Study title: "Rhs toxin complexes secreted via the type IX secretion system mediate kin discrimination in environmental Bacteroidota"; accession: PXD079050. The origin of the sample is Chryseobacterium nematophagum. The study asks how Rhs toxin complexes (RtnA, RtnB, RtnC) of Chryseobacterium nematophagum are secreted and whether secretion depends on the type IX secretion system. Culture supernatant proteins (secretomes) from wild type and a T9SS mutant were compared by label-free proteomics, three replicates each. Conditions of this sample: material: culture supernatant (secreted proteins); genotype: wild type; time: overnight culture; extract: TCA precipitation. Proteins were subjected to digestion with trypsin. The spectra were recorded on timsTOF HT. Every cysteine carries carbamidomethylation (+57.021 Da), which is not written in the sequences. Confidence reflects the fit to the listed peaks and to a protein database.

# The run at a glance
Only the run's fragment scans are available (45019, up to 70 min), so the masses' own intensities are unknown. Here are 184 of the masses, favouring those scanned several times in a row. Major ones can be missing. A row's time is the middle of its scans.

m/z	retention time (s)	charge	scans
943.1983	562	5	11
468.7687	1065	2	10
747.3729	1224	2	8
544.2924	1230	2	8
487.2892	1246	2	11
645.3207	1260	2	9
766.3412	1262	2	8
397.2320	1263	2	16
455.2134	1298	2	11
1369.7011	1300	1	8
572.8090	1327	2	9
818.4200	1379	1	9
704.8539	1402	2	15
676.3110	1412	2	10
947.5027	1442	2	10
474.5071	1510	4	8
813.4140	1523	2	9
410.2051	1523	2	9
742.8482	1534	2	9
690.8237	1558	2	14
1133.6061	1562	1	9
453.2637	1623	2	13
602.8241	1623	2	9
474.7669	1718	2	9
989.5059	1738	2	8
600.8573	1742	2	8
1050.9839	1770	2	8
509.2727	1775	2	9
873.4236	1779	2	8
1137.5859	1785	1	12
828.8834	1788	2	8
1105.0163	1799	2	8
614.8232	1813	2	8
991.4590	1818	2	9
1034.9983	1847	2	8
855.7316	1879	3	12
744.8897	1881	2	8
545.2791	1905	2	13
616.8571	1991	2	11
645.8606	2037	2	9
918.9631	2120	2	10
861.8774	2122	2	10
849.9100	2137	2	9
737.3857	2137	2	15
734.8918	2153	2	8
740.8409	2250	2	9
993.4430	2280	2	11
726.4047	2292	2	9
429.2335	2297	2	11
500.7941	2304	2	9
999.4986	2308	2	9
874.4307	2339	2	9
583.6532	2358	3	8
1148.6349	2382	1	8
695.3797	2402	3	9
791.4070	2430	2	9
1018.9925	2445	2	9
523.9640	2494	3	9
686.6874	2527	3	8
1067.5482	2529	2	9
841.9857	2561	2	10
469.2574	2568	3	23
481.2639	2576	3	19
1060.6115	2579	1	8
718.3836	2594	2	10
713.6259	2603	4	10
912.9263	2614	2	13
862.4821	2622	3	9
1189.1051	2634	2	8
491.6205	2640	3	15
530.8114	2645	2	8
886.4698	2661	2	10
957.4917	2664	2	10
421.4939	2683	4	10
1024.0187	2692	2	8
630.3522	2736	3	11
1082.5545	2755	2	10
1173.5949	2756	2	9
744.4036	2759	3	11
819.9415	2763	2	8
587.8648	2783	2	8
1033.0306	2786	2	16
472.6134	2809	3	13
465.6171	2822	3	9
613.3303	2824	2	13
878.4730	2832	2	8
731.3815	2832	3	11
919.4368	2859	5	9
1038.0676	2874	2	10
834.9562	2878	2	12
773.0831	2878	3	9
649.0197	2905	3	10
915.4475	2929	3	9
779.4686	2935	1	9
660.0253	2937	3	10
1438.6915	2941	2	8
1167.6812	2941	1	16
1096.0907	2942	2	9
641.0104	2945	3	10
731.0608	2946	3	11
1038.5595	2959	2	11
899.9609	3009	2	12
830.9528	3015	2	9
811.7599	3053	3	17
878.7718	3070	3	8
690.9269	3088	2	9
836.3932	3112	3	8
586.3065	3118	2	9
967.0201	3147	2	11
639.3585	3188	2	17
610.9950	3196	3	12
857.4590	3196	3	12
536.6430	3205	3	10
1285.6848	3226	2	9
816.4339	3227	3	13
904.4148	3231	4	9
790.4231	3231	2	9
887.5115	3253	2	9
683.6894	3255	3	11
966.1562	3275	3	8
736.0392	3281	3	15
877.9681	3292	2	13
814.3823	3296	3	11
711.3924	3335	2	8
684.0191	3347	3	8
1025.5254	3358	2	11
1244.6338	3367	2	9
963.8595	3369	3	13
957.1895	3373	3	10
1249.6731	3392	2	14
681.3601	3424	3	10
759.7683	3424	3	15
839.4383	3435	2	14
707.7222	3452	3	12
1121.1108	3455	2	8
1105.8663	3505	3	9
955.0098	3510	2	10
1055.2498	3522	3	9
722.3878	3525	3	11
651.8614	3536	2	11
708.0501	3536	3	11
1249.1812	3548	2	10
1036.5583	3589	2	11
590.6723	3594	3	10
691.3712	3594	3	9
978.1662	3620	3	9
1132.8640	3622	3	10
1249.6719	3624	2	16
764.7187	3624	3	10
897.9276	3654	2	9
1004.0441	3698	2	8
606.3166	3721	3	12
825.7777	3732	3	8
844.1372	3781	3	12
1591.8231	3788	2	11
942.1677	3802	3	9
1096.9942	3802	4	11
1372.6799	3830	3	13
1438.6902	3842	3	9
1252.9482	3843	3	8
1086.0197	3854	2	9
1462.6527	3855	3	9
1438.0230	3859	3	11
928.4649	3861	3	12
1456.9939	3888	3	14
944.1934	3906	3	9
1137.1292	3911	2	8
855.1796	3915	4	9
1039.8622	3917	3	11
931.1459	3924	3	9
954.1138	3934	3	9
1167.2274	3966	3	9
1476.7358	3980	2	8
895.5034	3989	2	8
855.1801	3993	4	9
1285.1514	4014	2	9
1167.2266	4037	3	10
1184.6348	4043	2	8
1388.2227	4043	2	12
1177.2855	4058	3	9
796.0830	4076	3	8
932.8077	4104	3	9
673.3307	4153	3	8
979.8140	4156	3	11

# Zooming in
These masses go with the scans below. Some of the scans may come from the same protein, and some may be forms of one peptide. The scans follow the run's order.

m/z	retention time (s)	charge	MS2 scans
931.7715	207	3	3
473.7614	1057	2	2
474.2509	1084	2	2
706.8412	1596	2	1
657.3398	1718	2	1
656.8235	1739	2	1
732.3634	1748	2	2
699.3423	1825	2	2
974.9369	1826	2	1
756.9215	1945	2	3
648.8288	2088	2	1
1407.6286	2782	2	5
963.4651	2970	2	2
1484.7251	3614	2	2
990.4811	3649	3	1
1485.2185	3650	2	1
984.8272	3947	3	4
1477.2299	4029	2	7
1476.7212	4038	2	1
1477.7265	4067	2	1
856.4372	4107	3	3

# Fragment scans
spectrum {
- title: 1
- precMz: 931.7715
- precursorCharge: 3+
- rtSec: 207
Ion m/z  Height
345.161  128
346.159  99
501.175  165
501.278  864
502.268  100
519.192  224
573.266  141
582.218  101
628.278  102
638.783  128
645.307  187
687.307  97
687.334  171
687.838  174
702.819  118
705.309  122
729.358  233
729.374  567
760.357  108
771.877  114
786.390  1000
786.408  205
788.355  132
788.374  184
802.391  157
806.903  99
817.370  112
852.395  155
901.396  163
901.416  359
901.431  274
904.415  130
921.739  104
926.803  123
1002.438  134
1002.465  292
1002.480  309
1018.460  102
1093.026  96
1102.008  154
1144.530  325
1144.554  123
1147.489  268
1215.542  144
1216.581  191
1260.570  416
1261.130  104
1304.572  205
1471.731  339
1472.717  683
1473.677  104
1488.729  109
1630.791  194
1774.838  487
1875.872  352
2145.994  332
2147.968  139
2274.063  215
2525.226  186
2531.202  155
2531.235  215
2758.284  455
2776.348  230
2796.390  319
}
First choice: no confident match
Several fragments fit a peptide of similar m/z: NMVTGAAQMDGAILVCAATDGPM[Oxidation]PQTR/3 at m/z 931.44, with b(3) 345.161, y(4) 501.278, b(7) 645.307, y(7) 802.391, y(9) 1018.460, b(12) 1147.489, b(13) 1260.570, b(15) 1472.717, b(18) 1774.838, b(19) 1875.872

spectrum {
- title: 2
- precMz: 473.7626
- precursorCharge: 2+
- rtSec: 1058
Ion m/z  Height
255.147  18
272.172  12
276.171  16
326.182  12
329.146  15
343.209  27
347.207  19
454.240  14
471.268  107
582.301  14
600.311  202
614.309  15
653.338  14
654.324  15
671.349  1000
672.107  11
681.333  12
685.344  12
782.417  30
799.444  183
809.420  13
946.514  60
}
First choice: FKAEQAPR
Chance of being right: 0.99
Ion assignments: {"255.147": "y(2)-NH3", "272.172": "y(2)", "276.171": "b(2)", "326.182": "y(3)-NH3", "329.146": "int. AEQ", "343.209": "y(3)", "347.207": "b(3)", "454.240": "y(4)-NH3", "471.268": "y(4)", "582.301": "y(5)-H2O", "600.311": "y(5)", "653.338": "y(6)-H2O", "654.324": "y(6)-NH3", "671.349": "y(6)", "782.417": "y(7)-NH3", "799.444": "y(7)", "946.514": "prec"}

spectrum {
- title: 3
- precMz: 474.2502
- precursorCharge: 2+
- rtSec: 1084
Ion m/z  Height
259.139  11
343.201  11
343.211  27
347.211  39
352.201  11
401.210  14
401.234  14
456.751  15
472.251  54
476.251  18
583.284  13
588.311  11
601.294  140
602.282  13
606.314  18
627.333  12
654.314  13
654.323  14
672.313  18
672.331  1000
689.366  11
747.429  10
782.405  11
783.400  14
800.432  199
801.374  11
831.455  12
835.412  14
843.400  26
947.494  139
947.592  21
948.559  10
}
Relative to scan 2, this peptide measures about 0.98 Da heavier. Shared peaks include that scan's b(3) and y(3). Shifted by that mass: scan 2's y(4) to 472.251, y(5) to 601.294, y(6) to 672.331, y(7) to 800.432.
First choice: FKAEQ[Deamidated]APR
Chance of being right: 0.99
Ion assignments: {"343.211": "y(3)", "347.211": "b(3)", "472.251": "y(4)", "476.251": "b(4)", "583.284": "y(5)-H2O", "601.294": "y(5)", "654.323": "y(6)-H2O", "672.331": "y(6)", "783.400": "y(7)-NH3", "800.432": "y(7)", "947.494": "prec"}

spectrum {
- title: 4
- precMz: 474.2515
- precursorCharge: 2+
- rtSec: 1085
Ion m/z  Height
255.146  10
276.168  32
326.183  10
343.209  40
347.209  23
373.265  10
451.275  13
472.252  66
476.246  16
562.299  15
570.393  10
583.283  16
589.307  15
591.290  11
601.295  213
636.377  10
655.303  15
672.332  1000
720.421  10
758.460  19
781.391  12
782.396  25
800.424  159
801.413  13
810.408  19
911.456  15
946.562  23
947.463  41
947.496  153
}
The same precursor as scan 3 and at about the same time. Shared peaks include that scan's b(3), b(4), y(3), y(4), y(5), y(6) and y(7).
First choice: FKAEQ[Deamidated]APR
Chance of being right: 0.99
Ion assignments: {"255.146": "y(2)-NH3", "276.168": "b(2)", "326.183": "y(3)-NH3", "343.209": "y(3)", "347.209": "b(3)", "472.252": "y(4)", "476.246": "b(4)", "583.283": "y(5)-H2O", "601.295": "y(5)", "655.303": "y(6)-NH3", "672.332": "y(6)", "800.424": "y(7)", "947.496": "prec"}

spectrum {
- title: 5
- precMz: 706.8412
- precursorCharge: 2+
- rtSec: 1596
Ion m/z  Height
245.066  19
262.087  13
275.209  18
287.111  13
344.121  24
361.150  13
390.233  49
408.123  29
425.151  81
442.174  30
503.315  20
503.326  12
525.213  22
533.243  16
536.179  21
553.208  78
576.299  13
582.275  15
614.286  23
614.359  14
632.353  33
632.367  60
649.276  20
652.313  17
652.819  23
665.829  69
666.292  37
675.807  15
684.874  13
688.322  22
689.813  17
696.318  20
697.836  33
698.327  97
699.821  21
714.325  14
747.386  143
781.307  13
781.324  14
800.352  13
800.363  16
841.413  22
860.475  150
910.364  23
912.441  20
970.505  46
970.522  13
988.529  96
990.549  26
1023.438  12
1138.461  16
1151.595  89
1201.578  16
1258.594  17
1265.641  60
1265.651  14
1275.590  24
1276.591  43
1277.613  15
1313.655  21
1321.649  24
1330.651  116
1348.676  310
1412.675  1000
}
First choice: M[Oxidation]NYQLDEIDKK
Chance of being right: 0.99
Ion assignments: {"262.087": "b(2)", "275.209": "y(2)", "361.150": "b(3)-CH4SO", "390.233": "y(3)", "408.123": "b(3)-NH3", "425.151": "b(3)", "503.315": "y(4)", "525.213": "a(4)", "536.179": "b(4)-NH3", "553.208": "b(4)", "576.299": "y(9)++", "614.359": "y(5)-H2O", "632.367": "y(5)", "649.276": "b(5)-NH3", "666.292": "b(5)", "697.836": "prec-H2O++", "698.327": "prec-NH3++", "747.386": "y(6)", "781.324": "b(6)", "860.475": "y(7)", "910.364": "b(7)", "970.522": "y(8)-H2O", "988.529": "y(8)", "1023.438": "b(8)", "1138.461": "b(9)", "1151.595": "y(9)", "1265.641": "y(10)", "1412.675": "prec"}

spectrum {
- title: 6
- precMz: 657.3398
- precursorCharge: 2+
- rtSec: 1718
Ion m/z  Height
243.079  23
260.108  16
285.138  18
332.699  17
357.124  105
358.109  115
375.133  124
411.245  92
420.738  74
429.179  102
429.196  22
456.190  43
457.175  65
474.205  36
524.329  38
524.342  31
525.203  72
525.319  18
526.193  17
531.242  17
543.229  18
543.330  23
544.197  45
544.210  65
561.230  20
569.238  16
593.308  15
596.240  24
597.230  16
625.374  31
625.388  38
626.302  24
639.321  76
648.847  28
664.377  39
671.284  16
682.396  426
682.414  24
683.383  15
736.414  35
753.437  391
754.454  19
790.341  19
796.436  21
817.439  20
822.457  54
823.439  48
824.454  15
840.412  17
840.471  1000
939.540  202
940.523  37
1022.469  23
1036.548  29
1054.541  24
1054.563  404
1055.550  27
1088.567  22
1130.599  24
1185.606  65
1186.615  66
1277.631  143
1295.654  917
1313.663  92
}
First choice: QMDVSAGTIHVR
Chance of being right: 0.99
Ion assignments: {"243.079": "b(2)-NH3", "260.108": "b(2)", "332.699": "y(6)-H2O++", "357.124": "b(3)-H2O", "358.109": "b(3)-NH3", "375.133": "b(3)", "411.245": "y(3)", "420.738": "y(8)++", "456.190": "b(4)-H2O", "457.175": "b(4)-NH3", "474.205": "b(4)", "524.329": "y(4)", "543.229": "b(5)-H2O", "544.210": "b(5)-NH3", "561.230": "b(5)", "593.308": "y(11)++", "625.374": "y(5)", "671.284": "b(7)-H2O", "682.396": "y(6)", "736.414": "y(7)-NH3", "753.437": "y(7)", "790.341": "b(8)", "822.457": "y(8)-H2O", "823.439": "y(8)-NH3", "840.471": "y(8)", "939.540": "y(9)", "1022.469": "b(10)-H2O", "1036.548": "y(10)-H2O", "1054.563": "y(10)", "1185.606": "y(11)", "1186.615": "y(11) 13C", "1313.663": "prec"}

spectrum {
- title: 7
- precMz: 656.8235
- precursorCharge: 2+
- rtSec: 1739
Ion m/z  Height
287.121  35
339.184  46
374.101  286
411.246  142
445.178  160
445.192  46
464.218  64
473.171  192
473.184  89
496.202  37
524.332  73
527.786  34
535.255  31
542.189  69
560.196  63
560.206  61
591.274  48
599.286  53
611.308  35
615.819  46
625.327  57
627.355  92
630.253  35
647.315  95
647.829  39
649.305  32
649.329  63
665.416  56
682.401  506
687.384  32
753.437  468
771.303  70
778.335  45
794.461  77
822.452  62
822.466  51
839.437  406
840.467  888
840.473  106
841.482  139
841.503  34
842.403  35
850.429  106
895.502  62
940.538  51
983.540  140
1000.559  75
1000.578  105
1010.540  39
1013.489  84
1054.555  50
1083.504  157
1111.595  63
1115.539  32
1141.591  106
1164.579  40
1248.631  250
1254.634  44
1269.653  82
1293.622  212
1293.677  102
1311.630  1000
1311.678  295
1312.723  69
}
Against scan 6, this peptide measures about 1.03 Da lighter. Shared peaks include that scan's y(3), y(4), y(6), y(7), y(8) and y(10). Shifted by that mass: scan 6's b(3) to 374.101, b(4) to 473.171, b(5) to 560.206.
First choice: [Gln->pyro-Glu]-QM[Oxidation]DVSAGTIHVR
Chance of being right: 0.99
Ion assignments: {"374.101": "b(3)", "411.246": "y(3)", "445.178": "a(4)", "473.171": "b(4)", "496.202": "b(5)-CH4SO", "524.332": "y(4)", "527.786": "y(10)++", "542.189": "b(5)-H2O", "560.206": "b(5)", "682.401": "y(6)", "753.437": "y(7)", "771.303": "b(8)-H2O", "822.452": "y(8)-H2O", "840.467": "y(8)", "1054.555": "y(10)"}

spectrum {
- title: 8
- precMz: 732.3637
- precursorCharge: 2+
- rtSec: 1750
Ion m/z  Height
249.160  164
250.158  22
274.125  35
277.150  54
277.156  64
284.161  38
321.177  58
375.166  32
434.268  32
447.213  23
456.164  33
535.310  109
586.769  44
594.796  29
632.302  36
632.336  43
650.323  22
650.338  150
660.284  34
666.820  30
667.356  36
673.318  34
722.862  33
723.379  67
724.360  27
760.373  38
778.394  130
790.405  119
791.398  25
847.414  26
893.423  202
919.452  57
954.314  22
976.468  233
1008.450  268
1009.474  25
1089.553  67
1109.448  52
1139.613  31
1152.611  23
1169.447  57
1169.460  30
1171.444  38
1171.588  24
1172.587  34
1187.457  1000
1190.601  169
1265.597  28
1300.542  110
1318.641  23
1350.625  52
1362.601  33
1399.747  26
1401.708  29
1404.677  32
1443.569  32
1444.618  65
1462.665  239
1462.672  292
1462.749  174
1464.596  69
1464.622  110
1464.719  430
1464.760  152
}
First choice: LCTIGEGTSEIQR
Chance of being right: 0.90
Ion assignments: {"274.125": "b(2)", "375.166": "b(3)", "632.336": "y(5)", "666.820": "y(12)-H2O++", "790.405": "y(7)", "919.452": "y(8)", "976.468": "y(9)", "1089.553": "y(10)", "1172.587": "y(11)-H2O", "1190.601": "y(11)", "1350.625": "y(12)"}

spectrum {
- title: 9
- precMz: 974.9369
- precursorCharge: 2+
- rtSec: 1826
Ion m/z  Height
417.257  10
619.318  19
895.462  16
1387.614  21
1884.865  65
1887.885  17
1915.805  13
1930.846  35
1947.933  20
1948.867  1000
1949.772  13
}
First choice: TESMISM[Oxidation]EEYLSDKNR
Chance of being right: 0.85
Ion assignments: {"417.257": "y(3)", "619.318": "y(5)", "895.462": "y(7)", "1387.614": "y(11)", "1948.867": "prec"}

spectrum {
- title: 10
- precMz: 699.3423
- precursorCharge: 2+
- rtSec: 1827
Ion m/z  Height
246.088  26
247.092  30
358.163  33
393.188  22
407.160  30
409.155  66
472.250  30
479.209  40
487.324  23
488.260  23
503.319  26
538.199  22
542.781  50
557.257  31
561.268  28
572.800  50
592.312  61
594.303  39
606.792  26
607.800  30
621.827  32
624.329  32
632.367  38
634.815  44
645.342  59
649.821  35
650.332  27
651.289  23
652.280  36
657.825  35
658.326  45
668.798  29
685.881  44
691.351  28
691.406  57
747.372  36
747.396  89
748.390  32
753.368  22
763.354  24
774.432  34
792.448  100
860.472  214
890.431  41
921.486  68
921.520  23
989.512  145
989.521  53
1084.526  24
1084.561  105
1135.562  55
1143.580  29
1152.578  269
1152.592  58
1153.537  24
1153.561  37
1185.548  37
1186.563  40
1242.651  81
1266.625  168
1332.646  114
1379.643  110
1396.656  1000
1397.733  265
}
Relative to scan 5, this peptide measures about 15.00 Da lighter. The peaks in common include scan 5's y(4), y(5), y(6) and y(7). Shifted by that mass: scan 5's b(4) to 538.199, b(5) to 651.289.
First choice: MNYQ[Deamidated]LDEIDKK
Chance of being right: 0.99
Ion assignments: {"246.088": "b(2)", "358.163": "int. Q[Deamidated]LD", "407.160": "int. NYQ[Deamidated]", "409.155": "b(3)", "503.319": "y(4)", "538.199": "b(4)", "632.367": "y(5)", "651.289": "b(5)", "747.396": "y(6)", "860.472": "y(7)", "989.512": "y(8)", "1135.562": "y(9)-NH3", "1152.578": "y(9)", "1266.625": "y(10)"}

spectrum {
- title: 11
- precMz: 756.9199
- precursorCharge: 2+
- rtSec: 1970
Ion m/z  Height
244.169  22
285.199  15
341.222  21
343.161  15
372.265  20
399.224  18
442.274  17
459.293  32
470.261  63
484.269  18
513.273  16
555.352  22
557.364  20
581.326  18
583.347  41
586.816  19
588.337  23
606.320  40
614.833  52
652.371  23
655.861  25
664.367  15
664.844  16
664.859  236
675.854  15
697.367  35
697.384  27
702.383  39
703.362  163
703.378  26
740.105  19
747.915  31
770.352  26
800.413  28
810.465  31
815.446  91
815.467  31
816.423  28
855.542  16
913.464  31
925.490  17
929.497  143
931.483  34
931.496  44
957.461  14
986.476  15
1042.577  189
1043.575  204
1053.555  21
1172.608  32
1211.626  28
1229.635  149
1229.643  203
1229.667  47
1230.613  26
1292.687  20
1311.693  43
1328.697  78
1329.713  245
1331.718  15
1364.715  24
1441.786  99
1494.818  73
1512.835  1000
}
First choice: ALVGELNIN[Deamidated]ESKPK
Chance of being right: 0.98
Ion assignments: {"244.169": "y(2)", "341.222": "b(4)", "343.161": "int. NIN[Deamidated]", "372.265": "y(3)", "399.224": "int. LVGE", "442.274": "y(4)-NH3", "459.293": "y(4)", "470.261": "b(5)", "555.352": "a(6)", "583.347": "b(6)", "586.816": "y(10)++", "588.337": "y(5)", "606.320": "y(11)-H2O++", "655.861": "y(12)-H2O++", "664.859": "y(12)++", "697.384": "b(7)", "703.362": "y(6)", "747.915": "prec-H2O++", "810.465": "b(8)", "913.464": "y(8)-NH3", "925.490": "b(9)", "1043.575": "y(9)", "1172.608": "y(10)", "1211.626": "y(11)-H2O", "1229.635": "y(11)", "1311.693": "y(12)-NH3", "1328.697": "y(12)", "1441.786": "y(13)", "1512.835": "prec"}

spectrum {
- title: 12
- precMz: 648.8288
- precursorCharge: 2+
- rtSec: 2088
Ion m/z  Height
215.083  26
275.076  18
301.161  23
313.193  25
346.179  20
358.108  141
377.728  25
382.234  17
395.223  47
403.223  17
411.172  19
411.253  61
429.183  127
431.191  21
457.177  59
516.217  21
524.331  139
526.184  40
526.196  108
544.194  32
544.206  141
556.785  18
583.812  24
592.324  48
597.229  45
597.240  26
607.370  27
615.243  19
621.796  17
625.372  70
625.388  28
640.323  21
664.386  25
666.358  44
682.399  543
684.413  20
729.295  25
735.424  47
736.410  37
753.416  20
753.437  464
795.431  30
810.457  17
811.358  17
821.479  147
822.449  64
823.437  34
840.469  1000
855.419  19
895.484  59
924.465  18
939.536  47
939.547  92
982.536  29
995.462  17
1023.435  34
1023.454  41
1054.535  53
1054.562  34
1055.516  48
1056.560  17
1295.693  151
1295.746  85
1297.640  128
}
Compared with scan 7, this peptide measures about 15.99 Da lighter. Shared peaks include scan 7's y(4), y(6), y(7), y(8) and y(10). Moved by the same mass: scan 7's b(3) to 358.108, b(4) to 457.177, b(5) to 544.206.
First choice: [Gln->pyro-Glu]-QMDVSAGTIHVR
Chance of being right: 0.99
Ion assignments: {"215.083": "a(2)", "358.108": "b(3)", "429.183": "a(4)", "457.177": "b(4)", "524.331": "y(4)", "526.196": "b(5)-H2O", "544.206": "b(5)", "597.229": "b(6)-H2O", "607.370": "y(5)-H2O", "615.243": "b(6)", "625.372": "y(5)", "664.386": "y(6)-H2O", "682.399": "y(6)", "735.424": "y(7)-H2O", "736.410": "y(7)-NH3", "753.437": "y(7)", "822.449": "y(8)-H2O", "823.437": "y(8)-NH3", "840.469": "y(8)", "939.536": "y(9)", "995.462": "a(10)", "1023.454": "b(10)", "1054.562": "y(10)"}

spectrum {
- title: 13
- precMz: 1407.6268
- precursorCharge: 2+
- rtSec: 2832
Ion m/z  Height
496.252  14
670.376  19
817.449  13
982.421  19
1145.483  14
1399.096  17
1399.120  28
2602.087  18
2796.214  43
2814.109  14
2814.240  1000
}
First choice: LVTENIFSQEYTEDYGDNAESYAR
Chance of being right: 0.90
Ion assignments: {"496.252": "y(4)", "670.376": "b(6)", "817.449": "b(7)", "982.421": "y(9)", "1145.483": "y(10)", "1399.120": "prec-NH3++", "2602.087": "y(22)", "2814.240": "prec"}

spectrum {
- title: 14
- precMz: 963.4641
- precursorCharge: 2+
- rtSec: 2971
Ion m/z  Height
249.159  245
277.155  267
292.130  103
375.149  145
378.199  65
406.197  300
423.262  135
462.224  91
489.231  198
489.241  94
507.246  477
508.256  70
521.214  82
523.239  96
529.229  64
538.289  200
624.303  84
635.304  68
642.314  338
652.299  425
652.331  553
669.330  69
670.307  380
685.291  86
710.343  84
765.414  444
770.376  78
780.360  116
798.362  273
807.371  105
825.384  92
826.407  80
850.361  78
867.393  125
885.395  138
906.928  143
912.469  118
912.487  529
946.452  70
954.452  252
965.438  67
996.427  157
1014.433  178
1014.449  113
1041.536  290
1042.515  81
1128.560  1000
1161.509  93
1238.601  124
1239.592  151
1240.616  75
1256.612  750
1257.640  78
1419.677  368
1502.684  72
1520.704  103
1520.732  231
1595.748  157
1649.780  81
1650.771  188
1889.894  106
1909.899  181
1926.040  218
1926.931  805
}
First choice: LYETYQSEFLNDYLK
Chance of being right: 0.99
Ion assignments: {"249.159": "a(2)", "277.155": "b(2)", "292.130": "int. YQ", "378.199": "a(3)", "406.197": "b(3)", "423.262": "y(3)", "489.231": "b(4)-H2O", "507.246": "b(4)", "538.289": "y(4)", "635.304": "y(5)-NH3", "642.314": "a(5)", "652.299": "b(5)-H2O", "652.331": "y(5)", "670.307": "b(5)", "710.343": "y(11)++", "765.414": "y(6)", "770.376": "a(6)", "780.360": "b(6)-H2O", "798.362": "b(6)", "825.384": "y(13)++", "867.393": "b(7)-H2O", "885.395": "b(7)", "906.928": "y(14)++", "912.487": "y(7)", "954.452": "prec-H2O++", "996.427": "b(8)-H2O", "1014.449": "b(8)", "1041.536": "y(8)", "1128.560": "y(9)", "1161.509": "b(9)", "1238.601": "y(10)-H2O", "1239.592": "y(10)-NH3", "1256.612": "y(10)", "1419.677": "y(11)", "1520.732": "y(12)", "1649.780": "y(13)"}

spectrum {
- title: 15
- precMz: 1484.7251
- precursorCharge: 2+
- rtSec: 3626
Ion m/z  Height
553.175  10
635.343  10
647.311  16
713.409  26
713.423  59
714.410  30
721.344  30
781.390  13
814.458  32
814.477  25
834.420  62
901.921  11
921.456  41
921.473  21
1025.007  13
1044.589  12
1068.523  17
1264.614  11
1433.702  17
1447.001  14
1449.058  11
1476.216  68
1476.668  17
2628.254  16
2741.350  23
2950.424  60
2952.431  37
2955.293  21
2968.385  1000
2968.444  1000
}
First choice: DILTDYLSPEFIQDM[Oxidation]QTQTPEQIVK
Chance of being right: 0.90
Ion assignments: {"713.423": "y(6)", "721.344": "b(6)", "781.390": "y(13)++", "814.458": "y(7)", "834.420": "b(7)", "921.456": "b(8)", "1433.702": "y(12)", "1476.216": "prec-NH3++"}

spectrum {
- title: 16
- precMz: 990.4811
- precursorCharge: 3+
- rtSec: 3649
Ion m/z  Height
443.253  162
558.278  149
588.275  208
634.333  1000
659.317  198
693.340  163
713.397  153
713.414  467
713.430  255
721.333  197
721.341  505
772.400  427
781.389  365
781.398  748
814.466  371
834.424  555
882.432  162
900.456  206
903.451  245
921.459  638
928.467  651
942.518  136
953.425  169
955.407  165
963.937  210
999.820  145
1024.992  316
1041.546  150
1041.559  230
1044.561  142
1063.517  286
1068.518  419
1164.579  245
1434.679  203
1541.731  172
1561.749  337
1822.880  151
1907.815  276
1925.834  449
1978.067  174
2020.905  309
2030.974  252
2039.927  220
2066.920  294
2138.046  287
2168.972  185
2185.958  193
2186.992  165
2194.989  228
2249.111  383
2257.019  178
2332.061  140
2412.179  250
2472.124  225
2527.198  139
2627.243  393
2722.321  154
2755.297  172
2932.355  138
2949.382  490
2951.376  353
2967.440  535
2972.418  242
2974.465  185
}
First choice: DILTDYLSPEFIQDM[Oxidation]Q[Deamidated]TQTPEQIVK
Chance of being right: 0.35
Also possible: DILTDYLSPEFIQDM[Oxidation]QTQ[Deamidated]TPEQIVK, probability 0.35
Localization is not certain.
Ion assignments, taking the likeliest candidate: {"443.253": "b(4)", "558.278": "b(5)", "713.414": "y(6)", "721.341": "b(6)", "814.466": "y(7)", "834.424": "b(7)", "903.451": "b(8)-H2O", "921.459": "b(8)", "942.518": "y(8)", "1024.992": "y(17)++", "1068.518": "y(18)++", "1434.679": "y(12)", "1822.880": "y(15)", "2030.974": "y(17)-H2O", "2249.111": "y(19)", "2257.019": "b(19)", "2412.179": "y(20)", "2527.198": "y(21)"}

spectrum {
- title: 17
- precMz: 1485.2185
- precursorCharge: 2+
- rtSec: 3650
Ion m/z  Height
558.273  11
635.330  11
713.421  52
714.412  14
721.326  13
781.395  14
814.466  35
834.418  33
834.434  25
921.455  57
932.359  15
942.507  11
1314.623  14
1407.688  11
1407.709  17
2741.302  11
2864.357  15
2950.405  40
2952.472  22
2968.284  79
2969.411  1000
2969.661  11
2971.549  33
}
First choice: DILTDYLSPEFIQ[Deamidated]DM[Oxidation]QTQTPEQIVK
Chance of being right: 0.40
Also possible: DILTDYLSPEFIQDM[Oxidation]Q[Deamidated]TQTPEQIVK, probability 0.40; DILTDYLSPEFIQDM[Oxidation]QTQ[Deamidated]TPEQIVK, probability 0.05
Localization is not certain.
Ion assignments, taking the likeliest candidate: {"558.273": "b(5)", "713.421": "y(6)", "814.466": "y(7)", "834.418": "b(7)", "921.455": "b(8)", "942.507": "y(8)", "1314.623": "y(22)++", "1407.709": "b(12)", "2741.302": "y(23)", "2969.411": "prec"}

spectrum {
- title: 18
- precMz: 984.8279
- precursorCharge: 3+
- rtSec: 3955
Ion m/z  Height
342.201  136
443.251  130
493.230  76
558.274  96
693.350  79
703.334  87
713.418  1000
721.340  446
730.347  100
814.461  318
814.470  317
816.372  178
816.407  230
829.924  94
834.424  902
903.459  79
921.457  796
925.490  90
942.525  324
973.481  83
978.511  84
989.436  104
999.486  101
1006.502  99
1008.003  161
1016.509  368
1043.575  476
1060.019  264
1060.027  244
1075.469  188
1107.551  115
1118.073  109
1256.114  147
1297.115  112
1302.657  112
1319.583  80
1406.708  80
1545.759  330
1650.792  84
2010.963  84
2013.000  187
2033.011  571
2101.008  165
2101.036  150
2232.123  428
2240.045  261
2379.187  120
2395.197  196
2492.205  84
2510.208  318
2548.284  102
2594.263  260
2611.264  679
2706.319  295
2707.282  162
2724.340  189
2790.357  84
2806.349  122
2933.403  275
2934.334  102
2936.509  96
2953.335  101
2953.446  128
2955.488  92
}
Compared with scan 15, the neutral mass is about 15.97 Da lighter. The peaks in common include that scan's b(6), b(7), b(8), y(6) and y(7).
First choice: DILTDYLSPEFIQDMQTQTPEQIVK
Chance of being right: 0.99
Ion assignments: {"342.201": "b(3)", "443.251": "b(4)", "493.230": "int. LTDY", "558.274": "b(5)", "693.350": "a(6)", "703.334": "b(6)-H2O", "713.418": "y(6)", "721.340": "b(6)", "814.470": "y(7)", "816.407": "b(7)-H2O", "829.924": "y(14)++", "834.424": "b(7)", "903.459": "y(15)++", "921.457": "b(8)", "925.490": "y(8)-NH3", "942.525": "y(8)", "1008.003": "y(17)-NH3++", "1016.509": "y(17)++", "1043.575": "y(9)", "1060.019": "y(18)++", "1107.551": "y(19)-H2O++", "1545.759": "y(13)", "1650.792": "b(14)", "2101.036": "y(18)-H2O", "2232.123": "y(19)", "2240.045": "b(19)", "2395.197": "y(20)", "2492.205": "y(21)-H2O", "2510.208": "y(21)", "2611.264": "y(22)", "2706.319": "y(23)-H2O", "2707.282": "b(23)", "2724.340": "y(23)", "2806.349": "b(24)"}

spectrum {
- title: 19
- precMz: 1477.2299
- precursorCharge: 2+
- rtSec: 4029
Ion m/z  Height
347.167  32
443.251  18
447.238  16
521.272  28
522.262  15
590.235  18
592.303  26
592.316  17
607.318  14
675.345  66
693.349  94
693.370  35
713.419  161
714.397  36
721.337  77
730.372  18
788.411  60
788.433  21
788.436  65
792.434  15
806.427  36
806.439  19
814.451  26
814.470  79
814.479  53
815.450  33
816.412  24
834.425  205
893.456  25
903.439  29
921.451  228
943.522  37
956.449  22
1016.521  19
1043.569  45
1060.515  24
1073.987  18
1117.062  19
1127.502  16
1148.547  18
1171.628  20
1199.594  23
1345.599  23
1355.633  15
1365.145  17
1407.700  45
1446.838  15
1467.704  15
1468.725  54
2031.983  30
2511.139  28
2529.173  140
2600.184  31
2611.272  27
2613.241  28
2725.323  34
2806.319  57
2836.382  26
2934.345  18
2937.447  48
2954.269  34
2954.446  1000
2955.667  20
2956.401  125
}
First choice: DILTDYLSPEFIQDMQTQTPEQIVK picked at isotope +1
Chance of being right: 0.70
Also possible: DILTDYLSPEFIQ[Deamidated]DMQTQTPEQIVK, probability 0.20
Deamidation and a 13C precursor both add about 1 Da.
Ion assignments, taking the likeliest candidate: {"443.251": "b(4)", "713.419": "y(6)", "721.337": "b(6)", "806.427": "a(7)", "814.470": "y(7)", "816.412": "b(7)-H2O", "834.425": "b(7)", "893.456": "a(8)", "903.439": "b(8)-H2O", "921.451": "b(8)", "1016.521": "y(17)++", "1043.569": "y(9)", "1171.628": "y(10)", "1407.700": "b(12)", "1467.704": "prec-H2O++", "2031.983": "y(17)", "2611.272": "y(22)", "2806.319": "b(24)"}

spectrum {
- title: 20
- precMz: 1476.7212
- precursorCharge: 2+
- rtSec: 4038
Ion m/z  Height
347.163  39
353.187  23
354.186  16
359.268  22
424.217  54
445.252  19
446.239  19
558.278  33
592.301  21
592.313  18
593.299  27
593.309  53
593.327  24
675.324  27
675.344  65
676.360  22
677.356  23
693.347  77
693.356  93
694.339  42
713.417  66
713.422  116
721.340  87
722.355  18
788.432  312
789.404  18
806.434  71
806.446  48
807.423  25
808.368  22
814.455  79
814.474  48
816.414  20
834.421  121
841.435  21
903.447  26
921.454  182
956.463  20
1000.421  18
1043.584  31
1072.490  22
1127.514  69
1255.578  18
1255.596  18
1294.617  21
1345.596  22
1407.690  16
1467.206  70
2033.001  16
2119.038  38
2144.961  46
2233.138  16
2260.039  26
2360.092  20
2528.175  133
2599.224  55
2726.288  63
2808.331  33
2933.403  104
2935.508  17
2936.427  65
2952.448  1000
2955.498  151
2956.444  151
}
Same neutral mass as scan 18, at another charge. Shared peaks include scan 18's b(5), b(6), b(7), b(8), y(6), y(7), y(9) and y(15)++.
First choice: DILTDYLSPEFIQDMQTQTPEQIVK
Chance of being right: 0.99
Ion assignments: {"359.268": "y(3)", "558.278": "b(5)", "693.347": "a(6)", "713.422": "y(6)", "721.340": "b(6)", "806.434": "a(7)", "814.474": "y(7)", "816.414": "b(7)-H2O", "834.421": "b(7)", "903.447": "y(15)++", "921.454": "b(8)", "1043.584": "y(9)", "1255.596": "y(21)++", "1294.617": "b(11)", "1407.690": "b(12)", "2119.038": "y(18)", "2952.448": "prec"}

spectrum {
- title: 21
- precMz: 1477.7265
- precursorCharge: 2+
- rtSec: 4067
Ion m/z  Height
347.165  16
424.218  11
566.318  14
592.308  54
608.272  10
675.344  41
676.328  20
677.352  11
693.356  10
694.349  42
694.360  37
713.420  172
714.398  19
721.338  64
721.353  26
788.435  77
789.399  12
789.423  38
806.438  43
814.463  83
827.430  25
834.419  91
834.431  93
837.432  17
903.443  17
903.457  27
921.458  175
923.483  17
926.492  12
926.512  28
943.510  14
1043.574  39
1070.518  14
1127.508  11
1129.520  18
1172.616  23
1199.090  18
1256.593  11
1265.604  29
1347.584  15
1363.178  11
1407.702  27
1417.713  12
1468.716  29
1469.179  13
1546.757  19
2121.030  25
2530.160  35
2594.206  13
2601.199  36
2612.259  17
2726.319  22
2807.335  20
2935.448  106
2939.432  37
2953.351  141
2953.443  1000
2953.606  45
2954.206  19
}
First choice: DILTDYLSPEFIQDMQ[Deamidated]TQTPEQIVK picked at isotope +1
Chance of being right: 0.60
Also possible: DILTDYLSPEFIQ[Deamidated]DMQTQTPEQIVK picked at isotope +1, probability 0.25
Ion assignments, taking the likeliest candidate: {"713.420": "y(6)", "721.338": "b(6)", "814.463": "y(7)", "834.419": "b(7)", "903.443": "b(8)-H2O", "921.458": "b(8)", "1043.574": "y(9)", "1129.520": "b(10)-H2O", "1172.616": "y(10)", "1363.178": "y(23)++", "1407.702": "b(12)", "1468.716": "prec-NH3++", "1546.757": "y(13)", "2594.206": "y(22)-H2O", "2612.259": "y(22)", "2807.335": "b(24)", "2953.443": "prec"}

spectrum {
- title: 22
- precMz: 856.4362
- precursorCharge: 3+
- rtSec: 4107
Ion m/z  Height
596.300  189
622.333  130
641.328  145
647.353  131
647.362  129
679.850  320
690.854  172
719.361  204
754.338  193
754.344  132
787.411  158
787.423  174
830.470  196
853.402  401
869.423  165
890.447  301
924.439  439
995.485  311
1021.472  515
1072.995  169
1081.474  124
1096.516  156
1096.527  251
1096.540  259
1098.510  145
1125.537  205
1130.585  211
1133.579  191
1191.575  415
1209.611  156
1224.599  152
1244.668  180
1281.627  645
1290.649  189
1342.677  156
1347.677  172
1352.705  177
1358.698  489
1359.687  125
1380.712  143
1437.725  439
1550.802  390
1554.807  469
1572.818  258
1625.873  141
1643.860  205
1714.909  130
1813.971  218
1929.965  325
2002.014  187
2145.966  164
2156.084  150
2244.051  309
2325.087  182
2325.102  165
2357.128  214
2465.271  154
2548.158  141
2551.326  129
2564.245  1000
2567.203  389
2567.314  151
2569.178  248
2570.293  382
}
First choice: KVFNIDIANDLDITAAVNNYSEK
Chance of being right: 0.90
Ion assignments: {"596.300": "y(11)-H2O++", "622.333": "b(11)++", "679.850": "b(12)++", "719.361": "y(13)++", "754.338": "y(6)", "830.470": "b(7)", "853.402": "y(7)", "869.423": "y(16)++", "924.439": "y(8)", "995.485": "y(9)", "1096.527": "y(10)", "1130.585": "b(10)", "1209.611": "y(11)", "1358.698": "b(12)", "1437.725": "y(13)", "1554.807": "b(14)-H2O", "1572.818": "b(14)", "1625.873": "b(15)-H2O", "1643.860": "b(15)", "1714.909": "b(16)", "1813.971": "b(17)", "2567.314": "prec"}

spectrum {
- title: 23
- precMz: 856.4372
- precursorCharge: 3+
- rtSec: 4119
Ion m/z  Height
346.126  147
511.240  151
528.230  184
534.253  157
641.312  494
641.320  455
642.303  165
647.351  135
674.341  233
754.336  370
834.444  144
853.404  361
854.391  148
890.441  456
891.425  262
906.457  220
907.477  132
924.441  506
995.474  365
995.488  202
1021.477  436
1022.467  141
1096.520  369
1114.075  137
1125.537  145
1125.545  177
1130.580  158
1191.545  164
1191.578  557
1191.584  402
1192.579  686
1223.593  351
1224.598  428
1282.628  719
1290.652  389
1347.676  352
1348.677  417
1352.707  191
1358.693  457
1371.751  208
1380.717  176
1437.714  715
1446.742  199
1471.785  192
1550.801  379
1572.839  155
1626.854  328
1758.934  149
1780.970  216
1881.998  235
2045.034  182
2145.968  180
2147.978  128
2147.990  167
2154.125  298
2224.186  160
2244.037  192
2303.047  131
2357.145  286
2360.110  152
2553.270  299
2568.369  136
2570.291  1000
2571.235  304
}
The same precursor as scan 22 and at about the same time. The peaks in common include scan 22's b(12), b(14), y(6), y(7), y(8), y(9), y(10) and y(13).
First choice: KVFNIDIANDLDITAAVNNYSEK
Chance of being right: 0.90
Ion assignments: {"754.336": "y(6)", "853.404": "y(7)", "907.477": "b(17)++", "924.441": "y(8)", "995.474": "y(9)", "1096.520": "y(10)", "1130.580": "b(10)", "1191.584": "y(11)-H2O", "1192.579": "y(11)-NH3", "1358.693": "b(12)", "1437.714": "y(13)", "1471.785": "b(13)", "1572.839": "b(14)", "1626.854": "b(15)-NH3"}

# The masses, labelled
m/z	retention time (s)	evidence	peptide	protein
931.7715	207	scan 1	unlabelled	-
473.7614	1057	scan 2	FKAEQAPR	MACPF domain-containing protein (A0A3M7LDU7)
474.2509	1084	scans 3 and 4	FKAEQ[Deamidated]APR	MACPF domain-containing protein (A0A3M7LDU7)
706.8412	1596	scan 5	M[Oxidation]NYQLDEIDKK	AsnC family transcriptional regulator (A0A3M7TJD9)
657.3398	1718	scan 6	QMDVSAGTIHVR	AsnC family transcriptional regulator (A0A3M7TJD9)
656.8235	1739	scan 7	[Gln->pyro-Glu]-QM[Oxidation]DVSAGTIHVR	AsnC family transcriptional regulator (A0A3M7TJD9)
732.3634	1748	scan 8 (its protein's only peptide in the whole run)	LCTIGEGTSEIQR	Cyclohex-1-ene-1-carbonyl-CoA dehydrogenase (A0A3M7TFW5) (rests on one peptide)
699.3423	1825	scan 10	MNYQ[Deamidated]LDEIDKK	AsnC family transcriptional regulator (A0A3M7TJD9)
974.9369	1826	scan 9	TESMISM[Oxidation]EEYLSDKNR	AsnC family transcriptional regulator (A0A3M7TJD9)
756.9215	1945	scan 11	ALVGELNIN[Deamidated]ESKPK	MACPF domain-containing protein (A0A3M7LDU7)
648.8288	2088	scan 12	[Gln->pyro-Glu]-QMDVSAGTIHVR	AsnC family transcriptional regulator (A0A3M7TJD9)
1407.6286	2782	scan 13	LVTENIFSQEYTEDYGDNAESYAR	MACPF domain-containing protein (A0A3M7LDU7)
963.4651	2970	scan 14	LYETYQSEFLNDYLK	DUF4325 domain-containing protein (A0A3M7LGL7)
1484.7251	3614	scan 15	DILTDYLSPEFIQDM[Oxidation]QTQTPEQIVK	MACPF domain-containing protein (A0A3M7LDU7)
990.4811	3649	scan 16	DILTDYLSPEFIQDM[Oxidation]Q[Deamidated]TQTPEQIVK (only a guess)	MACPF domain-containing protein (A0A3M7LDU7), if the peptide is right
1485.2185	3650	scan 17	DILTDYLSPEFIQ[Deamidated]DM[Oxidation]QTQTPEQIVK (site uncertain)	MACPF domain-containing protein (A0A3M7LDU7)
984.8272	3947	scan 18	DILTDYLSPEFIQDMQTQTPEQIVK	MACPF domain-containing protein (A0A3M7LDU7)
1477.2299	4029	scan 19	DILTDYLSPEFIQDMQTQTPEQIVK picked at isotope +1 (uncertain)	MACPF domain-containing protein (A0A3M7LDU7)
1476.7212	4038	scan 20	DILTDYLSPEFIQDMQTQTPEQIVK	MACPF domain-containing protein (A0A3M7LDU7)
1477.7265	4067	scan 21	DILTDYLSPEFIQDMQ[Deamidated]TQTPEQIVK picked at isotope +1 (uncertain)	MACPF domain-containing protein (A0A3M7LDU7)
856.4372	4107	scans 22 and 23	KVFNIDIANDLDITAAVNNYSEK	MACPF domain-containing protein (A0A3M7LDU7)

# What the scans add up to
- Scans 2, 3, 4, 11, 13, 15, 17, 18, 19, 20, 21, 22 and 23: 5 peptides of MACPF domain-containing protein (D1632_02700, A0A3M7LDU7). These scans cover residues 79-110, 169-193, 236-258 and 271-284 of its 460 residues. Scan 16 may belong here too.
- Scans 5, 6, 7, 9, 10 and 12: 3 peptides of AsnC family transcriptional regulator (D1631_15395, A0A3M7TJD9). These scans cover residues 1-11, 30-41 and 134-149 of its 156 residues.